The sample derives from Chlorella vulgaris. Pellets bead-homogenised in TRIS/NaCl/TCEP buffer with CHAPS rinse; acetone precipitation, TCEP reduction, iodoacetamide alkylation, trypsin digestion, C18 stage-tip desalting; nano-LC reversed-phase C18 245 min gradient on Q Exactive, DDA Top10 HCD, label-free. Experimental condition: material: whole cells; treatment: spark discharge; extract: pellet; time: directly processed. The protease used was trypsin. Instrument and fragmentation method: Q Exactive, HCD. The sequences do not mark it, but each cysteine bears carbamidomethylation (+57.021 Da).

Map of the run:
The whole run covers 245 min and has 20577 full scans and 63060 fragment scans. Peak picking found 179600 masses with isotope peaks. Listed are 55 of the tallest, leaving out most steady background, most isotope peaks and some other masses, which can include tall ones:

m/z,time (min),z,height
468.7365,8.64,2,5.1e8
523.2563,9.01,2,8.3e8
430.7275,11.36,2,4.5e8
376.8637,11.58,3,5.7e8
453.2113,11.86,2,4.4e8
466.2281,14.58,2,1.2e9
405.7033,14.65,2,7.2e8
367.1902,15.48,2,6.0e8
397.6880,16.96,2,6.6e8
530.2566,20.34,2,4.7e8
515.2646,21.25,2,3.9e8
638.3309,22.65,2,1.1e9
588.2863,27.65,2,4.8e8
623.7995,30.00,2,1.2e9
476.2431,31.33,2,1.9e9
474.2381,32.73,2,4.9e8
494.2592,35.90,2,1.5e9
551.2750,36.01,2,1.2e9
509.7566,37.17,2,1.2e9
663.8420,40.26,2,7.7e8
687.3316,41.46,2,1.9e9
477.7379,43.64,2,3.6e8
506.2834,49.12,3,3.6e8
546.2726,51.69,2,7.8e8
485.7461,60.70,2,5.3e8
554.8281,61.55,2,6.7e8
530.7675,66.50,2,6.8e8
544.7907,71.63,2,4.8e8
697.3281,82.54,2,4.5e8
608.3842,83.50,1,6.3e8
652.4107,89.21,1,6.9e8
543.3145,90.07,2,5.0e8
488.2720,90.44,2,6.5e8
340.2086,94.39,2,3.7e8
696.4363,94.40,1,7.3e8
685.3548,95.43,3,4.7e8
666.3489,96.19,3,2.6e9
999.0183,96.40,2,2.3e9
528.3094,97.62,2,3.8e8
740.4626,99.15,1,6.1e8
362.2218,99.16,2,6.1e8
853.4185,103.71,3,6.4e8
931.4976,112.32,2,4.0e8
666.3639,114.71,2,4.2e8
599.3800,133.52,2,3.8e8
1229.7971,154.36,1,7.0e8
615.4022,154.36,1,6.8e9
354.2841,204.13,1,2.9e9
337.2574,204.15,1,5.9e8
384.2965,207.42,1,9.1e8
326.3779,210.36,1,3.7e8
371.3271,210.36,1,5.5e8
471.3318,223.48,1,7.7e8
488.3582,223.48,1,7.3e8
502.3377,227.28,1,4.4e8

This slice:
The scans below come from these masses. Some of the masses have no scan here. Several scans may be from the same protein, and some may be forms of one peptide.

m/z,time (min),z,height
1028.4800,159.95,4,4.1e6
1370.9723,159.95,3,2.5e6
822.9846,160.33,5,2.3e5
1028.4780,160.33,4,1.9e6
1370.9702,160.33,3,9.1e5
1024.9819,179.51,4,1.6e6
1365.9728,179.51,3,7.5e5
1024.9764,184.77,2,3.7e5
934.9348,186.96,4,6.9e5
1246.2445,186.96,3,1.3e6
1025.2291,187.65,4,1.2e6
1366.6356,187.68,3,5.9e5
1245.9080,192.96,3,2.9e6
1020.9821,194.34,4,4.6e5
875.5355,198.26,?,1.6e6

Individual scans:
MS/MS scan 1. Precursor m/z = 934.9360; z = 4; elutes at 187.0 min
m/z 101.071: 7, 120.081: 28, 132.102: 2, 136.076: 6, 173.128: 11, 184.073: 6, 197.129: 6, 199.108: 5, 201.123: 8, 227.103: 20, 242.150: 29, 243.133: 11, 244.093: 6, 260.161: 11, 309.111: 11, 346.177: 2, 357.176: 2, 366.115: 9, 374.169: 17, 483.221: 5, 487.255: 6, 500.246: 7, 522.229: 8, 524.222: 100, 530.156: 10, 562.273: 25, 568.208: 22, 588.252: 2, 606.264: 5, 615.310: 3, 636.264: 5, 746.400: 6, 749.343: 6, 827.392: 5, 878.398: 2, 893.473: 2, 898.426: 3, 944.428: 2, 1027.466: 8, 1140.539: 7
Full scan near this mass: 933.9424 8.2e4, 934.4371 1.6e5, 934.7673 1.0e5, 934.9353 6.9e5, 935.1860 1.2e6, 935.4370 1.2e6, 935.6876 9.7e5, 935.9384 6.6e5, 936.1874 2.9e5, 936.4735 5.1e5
Annotated peaks: 132.10 is y1 +L, 260.16 is y2 +Q, 746.40 is y6, 893.47 is y7 +F, 201.12 is b2 +SL, 500.25 is b5 +GQN, 827.39 is b8 +PTE, 898.43 is b9 +A, 1027.47 is b10 +E, 1140.54 is b11 +L, 242.15 is y2-18, 243.13 is y2-17, 483.22 is b5-17, 173.13 is a2, 244.09 is int(ADG), 357.18 is int(LQD), 374.17 is int(FPE), 487.26 is int(PEFI), 615.31 is int(PEFIQ), 101.07 is imm. Q, 120.08 is imm. F
Candidate sequences: {"SLGQNPTEAELQDM(+15.99)INEVDADGNGTIDFPEFIQL": "90%"}
From: Calmodulin (D9Q98_005101, A0A9D4TNT3)

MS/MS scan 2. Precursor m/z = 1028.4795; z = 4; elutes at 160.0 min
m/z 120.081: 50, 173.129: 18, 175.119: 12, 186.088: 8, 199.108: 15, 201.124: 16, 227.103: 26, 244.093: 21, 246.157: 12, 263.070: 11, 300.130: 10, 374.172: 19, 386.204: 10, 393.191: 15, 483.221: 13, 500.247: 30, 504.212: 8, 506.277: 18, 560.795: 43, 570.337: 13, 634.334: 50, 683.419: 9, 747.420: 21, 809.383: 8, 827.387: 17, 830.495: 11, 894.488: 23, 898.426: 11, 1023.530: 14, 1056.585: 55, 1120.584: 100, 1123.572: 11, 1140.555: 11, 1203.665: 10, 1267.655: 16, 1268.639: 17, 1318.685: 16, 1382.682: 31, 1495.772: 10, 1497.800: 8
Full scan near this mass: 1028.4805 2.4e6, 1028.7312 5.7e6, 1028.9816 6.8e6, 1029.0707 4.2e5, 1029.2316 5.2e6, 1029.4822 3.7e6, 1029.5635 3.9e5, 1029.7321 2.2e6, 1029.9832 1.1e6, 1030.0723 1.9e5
Relative to scan 1, this peptide measures about 374.17 Da heavier. The peaks in common include that scan's b2, b5, b8, b9 and b11. Moved by the same mass: scan 1's y1 to 506.28 (y4 here), y2 to 634.33 (y5 here), y6 to 1120.58 (y9 here), y7 to 1267.66 (y10 here).
Annotated peaks: 175.12 is y1 +R, 246.16 is y2 +A, 393.19 is y3 +M(+15.99), 506.28 is y4 +L, 634.33 is y5 +Q, 747.42 is y6 +I, 894.49 is y7 +F, 1023.53 is y8 +E, 1120.58 is y9 +P, 560.80 is y9^2, 1267.66 is y10 +F, 1382.68 is y11 +D, 1495.77 is y12 +I, 201.12 is b2 +SL, 386.20 is b4 +GQ, 500.25 is b5 +N, 827.39 is b8 +PTE, 898.43 is b9 +A, 1140.56 is b11 +EL, 570.34 is y5-64, 683.42 is y6-64, 830.50 is y7-64, 1056.59 is y9-64, 1318.69 is y11-64, 483.22 is b5-17, 809.38 is b8-18, 173.13 is a2, 186.09 is int(GQ), 199.11 is int(PT), 227.10 is int(PE), 244.09 is int(QD), 263.07 is int(DM(+15.99)), 300.13 is int(GQN), 374.17 is int(FPE), 504.21 is int(LQDM(+15.99)), 120.08 is imm. F
Candidate sequences: {"SLGQNPTEAELQDM(+15.99)INEVDADGNGTIDFPEFIQLM(+15.99)AR": "99%"}
From: Calmodulin (D9Q98_005101, A0A9D4TNT3)

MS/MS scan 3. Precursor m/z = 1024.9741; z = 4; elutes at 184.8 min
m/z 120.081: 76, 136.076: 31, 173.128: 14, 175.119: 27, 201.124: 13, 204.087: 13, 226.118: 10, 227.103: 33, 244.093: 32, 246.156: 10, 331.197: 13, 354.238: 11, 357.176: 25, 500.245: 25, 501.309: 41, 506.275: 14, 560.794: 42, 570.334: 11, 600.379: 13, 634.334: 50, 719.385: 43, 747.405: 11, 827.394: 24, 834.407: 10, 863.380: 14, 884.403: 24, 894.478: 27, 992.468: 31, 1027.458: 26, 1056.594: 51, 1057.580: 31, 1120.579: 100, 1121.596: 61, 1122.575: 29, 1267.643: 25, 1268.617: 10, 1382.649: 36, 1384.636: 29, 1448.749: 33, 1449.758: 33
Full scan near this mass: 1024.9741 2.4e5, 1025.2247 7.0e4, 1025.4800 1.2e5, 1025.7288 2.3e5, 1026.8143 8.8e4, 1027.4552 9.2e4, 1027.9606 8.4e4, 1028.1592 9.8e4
Annotated peaks: 175.12 is y1 +R, 246.16 is y2 +A, 506.28 is y4 +LM(+15.99), 634.33 is y5 +Q, 894.48 is y7 +FI, 1120.58 is y9 +PE, 560.79 is y9^2, 1267.64 is y10 +F, 201.12 is b2 +SL, 500.25 is b5 +GQN, 827.39 is b8 +PTE, 1027.46 is b10 +AE, 1268.62 is b12 +LQ, 570.33 is y5-64, 173.13 is a2, 227.10 is int(PE), 244.09 is int(QD), 357.18 is int(LQD), 120.08 is imm. F
Candidate sequences: {"SLGQNPTEAELQDMINEVDADGN(+0.98)GTIDFPEFIQLM(+15.99)AR with an M+1 precursor": "70%", "SLGQNPTEAELQDMIN(+0.98)EVDADGNGTIDFPEFIQLM(+15.99)AR with an M+1 precursor": "15%"}
From: Calmodulin (D9Q98_005101, A0A9D4TNT3)

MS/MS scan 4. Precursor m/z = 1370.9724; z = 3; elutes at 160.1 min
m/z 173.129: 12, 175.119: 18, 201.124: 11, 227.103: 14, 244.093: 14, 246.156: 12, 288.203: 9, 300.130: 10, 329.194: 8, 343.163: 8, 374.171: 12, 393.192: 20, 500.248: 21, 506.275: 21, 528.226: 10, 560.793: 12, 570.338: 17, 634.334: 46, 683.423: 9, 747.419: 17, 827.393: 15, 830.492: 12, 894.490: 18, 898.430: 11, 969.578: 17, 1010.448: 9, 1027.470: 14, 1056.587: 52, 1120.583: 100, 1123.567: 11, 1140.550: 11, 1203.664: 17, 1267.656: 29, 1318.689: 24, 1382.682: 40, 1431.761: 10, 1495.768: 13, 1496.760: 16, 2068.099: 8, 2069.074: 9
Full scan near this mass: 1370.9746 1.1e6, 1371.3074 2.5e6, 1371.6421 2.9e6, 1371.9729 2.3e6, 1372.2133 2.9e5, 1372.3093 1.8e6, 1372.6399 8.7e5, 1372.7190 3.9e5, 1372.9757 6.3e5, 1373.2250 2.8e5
Same neutral mass as scan 2, at another charge and at about the same time. Recurring here: that scan's y5, y6, y7, y9, y9^2, y10, y11 and y12.
Annotated peaks: 175.12 is y1 +R, 246.16 is y2 +A, 393.19 is y3 +M(+15.99), 506.28 is y4 +L, 634.33 is y5 +Q, 747.42 is y6 +I, 894.49 is y7 +F, 1120.58 is y9 +PE, 560.79 is y9^2, 1267.66 is y10 +F, 1382.68 is y11 +D, 1495.77 is y12 +I, 201.12 is b2 +SL, 500.25 is b5 +GQN, 827.39 is b8 +PTE, 898.43 is b9 +A, 1027.47 is b10 +E, 1140.55 is b11 +L, 329.19 is y3-64, 570.34 is y5-64, 683.42 is y6-64, 830.49 is y7-64, 1056.59 is y9-64, 1318.69 is y11-64, 1431.76 is y12-64, 1010.45 is b10-17, 173.13 is a2, 227.10 is int(PE), 244.09 is int(QD), 300.13 is int(GQN), 343.16 is int(NEV), 374.17 is int(FPE), 1496.76 is y12 13C
Candidate sequences: {"SLGQNPTEAELQDM(+15.99)INEVDADGNGTIDFPEFIQLM(+15.99)AR": "90%"}
From: Calmodulin (D9Q98_005101, A0A9D4TNT3)

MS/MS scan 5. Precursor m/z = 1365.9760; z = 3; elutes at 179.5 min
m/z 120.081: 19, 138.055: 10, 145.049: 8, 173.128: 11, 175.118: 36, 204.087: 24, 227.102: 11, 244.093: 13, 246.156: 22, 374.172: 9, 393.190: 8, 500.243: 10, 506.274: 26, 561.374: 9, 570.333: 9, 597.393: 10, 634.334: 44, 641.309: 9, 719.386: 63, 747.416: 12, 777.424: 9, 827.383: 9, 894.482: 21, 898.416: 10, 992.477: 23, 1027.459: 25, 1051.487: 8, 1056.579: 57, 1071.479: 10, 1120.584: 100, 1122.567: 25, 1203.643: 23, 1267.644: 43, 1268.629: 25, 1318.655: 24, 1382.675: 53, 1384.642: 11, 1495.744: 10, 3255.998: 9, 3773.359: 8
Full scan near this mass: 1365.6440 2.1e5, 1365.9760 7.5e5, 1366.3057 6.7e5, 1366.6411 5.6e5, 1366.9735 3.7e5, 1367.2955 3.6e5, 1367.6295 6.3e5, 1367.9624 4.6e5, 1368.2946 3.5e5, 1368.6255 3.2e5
Annotated peaks: 175.12 is y1 +R, 246.16 is y2 +A, 393.19 is y3 +M(+15.99), 506.27 is y4 +L, 634.33 is y5 +Q, 747.42 is y6 +I, 894.48 is y7 +F, 1120.58 is y9 +PE, 1267.64 is y10 +F, 1382.68 is y11 +D, 1495.74 is y12 +I, 500.24 is b5, 827.38 is b8 +PTE, 898.42 is b9 +A, 1027.46 is b10 +E, 1268.63 is b12 +LQ, 570.33 is y5-64, 1056.58 is y9-64, 1203.64 is y10-64, 173.13 is a2, 227.10 is int(PE), 244.09 is int(QD), 374.17 is int(FPE), 641.31 is int(PTEAEL), 120.08 is imm. F
Candidate sequences: {"SLGQNPTEAELQDMINEVDADGNGTIDFPEFIQLM(+15.99)AR with an M+1 precursor": "70%", "SLGQNPTEAELQDMINEVDADGN(+0.98)GTIDFPEFIQLM(+15.99)AR": "15%"}
A deamidated peptide is hard to tell from a heavier isotope of the unmodified one.
From: Calmodulin (D9Q98_005101, A0A9D4TNT3)

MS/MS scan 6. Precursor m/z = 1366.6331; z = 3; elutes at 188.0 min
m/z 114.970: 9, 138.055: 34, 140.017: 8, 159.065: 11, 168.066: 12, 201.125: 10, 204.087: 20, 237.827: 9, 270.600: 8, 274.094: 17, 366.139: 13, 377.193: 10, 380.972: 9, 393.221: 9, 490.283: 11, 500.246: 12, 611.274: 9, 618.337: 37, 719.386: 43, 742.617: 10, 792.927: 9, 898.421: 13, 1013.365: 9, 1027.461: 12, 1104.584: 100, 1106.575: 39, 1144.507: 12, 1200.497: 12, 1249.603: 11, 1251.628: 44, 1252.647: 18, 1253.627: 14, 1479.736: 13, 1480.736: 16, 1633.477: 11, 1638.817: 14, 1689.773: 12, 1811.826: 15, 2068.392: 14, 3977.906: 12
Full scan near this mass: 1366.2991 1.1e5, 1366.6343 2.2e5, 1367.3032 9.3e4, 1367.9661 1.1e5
Annotated peaks: 377.19 is y3 +MAR, 490.28 is y4 +L, 618.34 is y5 +Q, 1104.58 is y9, 201.13 is b2 +SL, 500.25 is b5 +GQN, 898.42 is b9, 1027.46 is b10 +E
Candidate sequences: {"SLGQNPTEAELQDM(+15.99)INEVDADGN(+0.98)GTIDFPEFIQLMAR with an M+2 precursor": "40%", "SLGQNPTEAELQDM(+15.99)IN(+0.98)EVDADGNGTIDFPEFIQLMAR with an M+2 precursor": "10%"}
From: Calmodulin (D9Q98_005101, A0A9D4TNT3), if the peptide is right

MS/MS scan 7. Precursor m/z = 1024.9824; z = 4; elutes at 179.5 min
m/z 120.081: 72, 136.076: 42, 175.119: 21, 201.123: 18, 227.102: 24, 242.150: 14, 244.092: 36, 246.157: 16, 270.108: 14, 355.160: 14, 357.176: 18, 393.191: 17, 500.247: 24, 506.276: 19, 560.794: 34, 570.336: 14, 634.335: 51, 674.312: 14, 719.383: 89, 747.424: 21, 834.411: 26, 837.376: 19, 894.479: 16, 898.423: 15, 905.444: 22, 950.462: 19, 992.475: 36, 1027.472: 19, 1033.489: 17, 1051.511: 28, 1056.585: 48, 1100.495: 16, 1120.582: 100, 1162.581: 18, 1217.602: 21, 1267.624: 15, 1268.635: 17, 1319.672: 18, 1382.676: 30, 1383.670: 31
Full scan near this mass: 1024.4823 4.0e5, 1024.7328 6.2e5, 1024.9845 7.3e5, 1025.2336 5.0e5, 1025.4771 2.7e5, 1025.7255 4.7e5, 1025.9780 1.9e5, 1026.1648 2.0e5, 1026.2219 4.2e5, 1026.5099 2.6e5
Annotated peaks: 175.12 is y1 +R, 246.16 is y2 +A, 393.19 is y3 +M(+15.99), 506.28 is y4 +L, 634.34 is y5 +Q, 747.42 is y6 +I, 894.48 is y7 +F, 1120.58 is y9 +PE, 560.79 is y9^2, 1382.68 is y11 +DF, 201.12 is b2 +SL, 500.25 is b5 +GQN, 898.42 is b9, 1027.47 is b10 +E, 570.34 is y5-64, 1056.59 is y9-64, 227.10 is int(PE), 242.15 is int(LQ), 244.09 is int(QD), 357.18 is int(LQD), 120.08 is imm. F, 1383.67 is y11 13C
Candidate sequences: {"SLGQNPTEAELQDMINEVDADGNGTIDFPEFIQLM(+15.99)AR with an M+2 precursor": "75%", "SLGQNPTEAELQDMINEVDADGN(+0.98)GTIDFPEFIQLM(+15.99)AR with an M+1 precursor": "10%"}
A deamidated peptide is hard to tell from a heavier isotope of the unmodified one.
From: Calmodulin (D9Q98_005101, A0A9D4TNT3)

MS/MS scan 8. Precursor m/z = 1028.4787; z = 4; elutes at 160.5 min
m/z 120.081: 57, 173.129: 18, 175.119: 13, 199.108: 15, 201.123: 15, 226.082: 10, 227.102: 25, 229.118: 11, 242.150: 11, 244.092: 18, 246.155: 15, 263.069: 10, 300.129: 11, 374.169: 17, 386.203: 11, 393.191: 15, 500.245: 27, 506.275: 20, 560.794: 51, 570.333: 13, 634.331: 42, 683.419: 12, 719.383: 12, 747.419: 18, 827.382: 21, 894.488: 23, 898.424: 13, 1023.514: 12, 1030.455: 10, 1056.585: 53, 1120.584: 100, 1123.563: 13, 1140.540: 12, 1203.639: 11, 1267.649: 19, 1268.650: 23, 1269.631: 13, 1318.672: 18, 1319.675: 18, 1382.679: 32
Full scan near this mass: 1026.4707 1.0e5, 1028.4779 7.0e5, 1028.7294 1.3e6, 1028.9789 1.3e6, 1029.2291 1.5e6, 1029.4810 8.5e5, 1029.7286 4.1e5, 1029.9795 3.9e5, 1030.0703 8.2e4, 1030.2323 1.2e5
The same precursor as scan 2. Shared peaks include scan 2's y4, y5, y6, y7, y9, y9^2, y10 and y11.
Annotated peaks: 175.12 is y1 +R, 246.16 is y2 +A, 393.19 is y3 +M(+15.99), 506.28 is y4 +L, 634.33 is y5 +Q, 747.42 is y6 +I, 894.49 is y7 +F, 1120.58 is y9 +PE, 560.79 is y9^2, 1267.65 is y10 +F, 1382.68 is y11 +D, 201.12 is b2 +SL, 386.20 is b4 +GQ, 500.25 is b5 +N, 827.38 is b8 +PTE, 898.42 is b9 +A, 1140.54 is b11 +EL, 570.33 is y5-64, 683.42 is y6-64, 1056.59 is y9-64, 1318.67 is y11-64, 173.13 is a2, 199.11 is int(PT), 227.10 is int(PE), 229.12 is int(EV), 242.15 is int(LQ), 244.09 is int(QD), 263.07 is int(DM(+15.99)), 300.13 is int(GQN), 374.17 is int(FPE), 120.08 is imm. F, 1268.65 is y10 13C, 1319.68 is y11-64 13C
Candidate sequences: {"SLGQNPTEAELQDM(+15.99)INEVDADGNGTIDFPEFIQLM(+15.99)AR": "90%"}
From: Calmodulin (D9Q98_005101, A0A9D4TNT3)

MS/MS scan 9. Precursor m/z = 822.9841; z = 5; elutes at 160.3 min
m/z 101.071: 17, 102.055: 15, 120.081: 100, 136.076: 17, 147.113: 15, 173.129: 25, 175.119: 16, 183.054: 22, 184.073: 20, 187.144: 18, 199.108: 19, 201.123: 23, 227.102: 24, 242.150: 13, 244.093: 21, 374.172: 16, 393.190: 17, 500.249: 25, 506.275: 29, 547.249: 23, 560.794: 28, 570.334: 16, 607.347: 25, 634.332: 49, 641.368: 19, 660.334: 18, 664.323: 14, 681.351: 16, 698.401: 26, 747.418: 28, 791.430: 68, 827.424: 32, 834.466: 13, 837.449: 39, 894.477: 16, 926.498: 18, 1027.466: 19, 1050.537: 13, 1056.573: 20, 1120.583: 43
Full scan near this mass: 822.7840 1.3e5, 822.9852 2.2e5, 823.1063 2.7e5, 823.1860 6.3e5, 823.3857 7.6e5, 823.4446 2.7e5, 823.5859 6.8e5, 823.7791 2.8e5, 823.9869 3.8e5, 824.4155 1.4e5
The same neutral mass as scan 8, at another charge and at about the same time. Shared peaks include that scan's y1, y3, y4, y5, y6, y7, y9 and y9^2.
Annotated peaks: 175.12 is y1 +R, 393.19 is y3 +M(+15.99)A, 506.28 is y4 +L, 634.33 is y5 +Q, 747.42 is y6 +I, 894.48 is y7 +F, 1120.58 is y9 +PE, 560.79 is y9^2, 827.42 is y14^2, 201.12 is b2 +SL, 500.25 is b5 +GQN, 1027.47 is b10, 570.33 is y5-64, 173.13 is a2, 199.11 is int(PT), 227.10 is int(PE), 242.15 is int(LQ), 244.09 is int(QD), 374.17 is int(FPE), 101.07 is imm. Q, 102.06 is imm. E, 120.08 is imm. F
Candidate sequences: {"SLGQNPTEAELQDM(+15.99)INEVDADGNGTIDFPEFIQLM(+15.99)AR": "90%"}
From: Calmodulin (D9Q98_005101, A0A9D4TNT3)

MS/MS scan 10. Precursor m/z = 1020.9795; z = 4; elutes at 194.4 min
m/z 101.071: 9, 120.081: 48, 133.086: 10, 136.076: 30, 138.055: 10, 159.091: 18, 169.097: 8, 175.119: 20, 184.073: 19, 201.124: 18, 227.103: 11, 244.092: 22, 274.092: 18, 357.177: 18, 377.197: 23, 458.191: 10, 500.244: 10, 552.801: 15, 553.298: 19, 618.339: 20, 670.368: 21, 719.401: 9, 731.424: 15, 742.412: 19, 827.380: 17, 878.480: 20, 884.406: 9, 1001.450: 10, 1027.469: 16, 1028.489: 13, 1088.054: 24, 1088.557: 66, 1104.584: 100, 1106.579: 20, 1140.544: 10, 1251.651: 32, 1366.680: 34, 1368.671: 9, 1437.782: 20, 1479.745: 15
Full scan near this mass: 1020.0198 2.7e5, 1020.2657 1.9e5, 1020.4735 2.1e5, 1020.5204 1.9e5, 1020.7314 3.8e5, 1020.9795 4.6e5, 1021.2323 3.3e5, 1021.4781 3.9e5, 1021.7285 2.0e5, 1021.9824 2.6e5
Annotated peaks: 175.12 is y1 +R, 377.20 is y3 +MA, 618.34 is y5 +QL, 731.42 is y6 +I, 878.48 is y7 +F, 1104.58 is y9 +PE, 552.80 is y9^2, 1251.65 is y10 +F, 1366.68 is y11 +D, 1479.75 is y12 +I, 201.12 is b2 +SL, 500.24 is b5 +GQN, 827.38 is b8 +PTE, 1027.47 is b10 +AE, 1140.54 is b11 +L, 227.10 is int(PE), 244.09 is int(QD), 357.18 is int(LQD), 458.19 is int(NEVD), 101.07 is imm. Q, 120.08 is imm. F, 553.30 is y9^2 13C
Candidate sequences: {"SLGQNPTEAELQDMINEVDADGN(+0.98)GTIDFPEFIQLMAR with an M+1 precursor": "50%", "SLGQNPTEAELQDMINEVDADGNGTIDFPEFIQLMAR with an M+2 precursor": "25%", "SLGQNPTEAELQDMIN(+0.98)EVDADGNGTIDFPEFIQLMAR with an M+1 precursor": "10%"}
A deamidated peptide is hard to tell from a heavier isotope of the unmodified one.
From: Calmodulin (D9Q98_005101, A0A9D4TNT3)

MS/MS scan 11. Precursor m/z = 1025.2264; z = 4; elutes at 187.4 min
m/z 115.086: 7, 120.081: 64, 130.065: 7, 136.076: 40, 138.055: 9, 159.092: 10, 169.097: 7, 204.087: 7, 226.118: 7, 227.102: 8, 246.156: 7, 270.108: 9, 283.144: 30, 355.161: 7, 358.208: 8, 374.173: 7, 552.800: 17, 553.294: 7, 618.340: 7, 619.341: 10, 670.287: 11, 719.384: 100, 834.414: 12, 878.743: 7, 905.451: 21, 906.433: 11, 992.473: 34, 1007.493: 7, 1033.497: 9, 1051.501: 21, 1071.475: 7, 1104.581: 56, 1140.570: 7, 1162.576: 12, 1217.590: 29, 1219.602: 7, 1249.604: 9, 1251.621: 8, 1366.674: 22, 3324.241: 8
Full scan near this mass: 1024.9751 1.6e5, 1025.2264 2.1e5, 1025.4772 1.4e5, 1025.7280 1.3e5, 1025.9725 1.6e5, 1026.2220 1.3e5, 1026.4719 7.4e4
Annotated peaks: 246.16 is y2 +AR, 618.34 is y5 +QLM, 1104.58 is y9, 552.80 is y9^2, 1366.67 is y11 +DF, 905.45 is y16^2, 1140.57 is b11, 374.17 is int(FPE), 120.08 is imm. F, 619.34 is y5 13C
Candidate sequences: {"SLGQNPTEAELQDM(+15.99)INEVDADGN(+0.98)GTIDFPEFIQLMAR with an M+2 precursor": "55%"}
From: Calmodulin (D9Q98_005101, A0A9D4TNT3), if the peptide is right

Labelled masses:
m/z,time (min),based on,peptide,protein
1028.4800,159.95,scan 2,SLGQNPTEAELQDM(+15.99)INEVDADGNGTIDFPEFIQLM(+15.99)AR,Calmodulin (A0A9D4TNT3)
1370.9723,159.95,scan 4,SLGQNPTEAELQDM(+15.99)INEVDADGNGTIDFPEFIQLM(+15.99)AR,Calmodulin (A0A9D4TNT3)
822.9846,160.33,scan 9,SLGQNPTEAELQDM(+15.99)INEVDADGNGTIDFPEFIQLM(+15.99)AR,Calmodulin (A0A9D4TNT3)
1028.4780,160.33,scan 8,SLGQNPTEAELQDM(+15.99)INEVDADGNGTIDFPEFIQLM(+15.99)AR,Calmodulin (A0A9D4TNT3)
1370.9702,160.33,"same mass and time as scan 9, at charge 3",SLGQNPTEAELQDM(+15.99)INEVDADGNGTIDFPEFIQLM(+15.99)AR,Calmodulin (A0A9D4TNT3)
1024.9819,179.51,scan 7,SLGQNPTEAELQDMINEVDADGNGTIDFPEFIQLM(+15.99)AR with an M+2 precursor (uncertain),Calmodulin (A0A9D4TNT3)
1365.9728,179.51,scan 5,SLGQNPTEAELQDMINEVDADGNGTIDFPEFIQLM(+15.99)AR with an M+1 precursor (uncertain),Calmodulin (A0A9D4TNT3)
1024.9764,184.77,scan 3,SLGQNPTEAELQDMINEVDADGN(+0.98)GTIDFPEFIQLM(+15.99)AR with an M+1 precursor (uncertain),Calmodulin (A0A9D4TNT3)
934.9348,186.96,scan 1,SLGQNPTEAELQDM(+15.99)INEVDADGNGTIDFPEFIQL,Calmodulin (A0A9D4TNT3)
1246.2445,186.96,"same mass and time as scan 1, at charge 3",SLGQNPTEAELQDM(+15.99)INEVDADGNGTIDFPEFIQL,Calmodulin (A0A9D4TNT3)
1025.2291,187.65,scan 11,SLGQNPTEAELQDM(+15.99)INEVDADGN(+0.98)GTIDFPEFIQLMAR with an M+2 precursor (uncertain),"Calmodulin (A0A9D4TNT3), if the peptide is right"
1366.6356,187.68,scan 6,SLGQNPTEAELQDM(+15.99)INEVDADGN(+0.98)GTIDFPEFIQLMAR with an M+2 precursor (only a guess),"Calmodulin (A0A9D4TNT3), if the peptide is right"
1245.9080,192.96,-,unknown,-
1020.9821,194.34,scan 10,SLGQNPTEAELQDMINEVDADGN(+0.98)GTIDFPEFIQLMAR with an M+1 precursor (uncertain),Calmodulin (A0A9D4TNT3)
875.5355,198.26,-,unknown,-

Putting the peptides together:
- Scans 1, 2, 3, 4, 5, 7, 8, 9 and 10: 2 peptides of Calmodulin (D9Q98_005101, A0A9D4TNT3). These scans cover residues 3-39 of its 113 residues. Scans 6 and 11 may belong here too.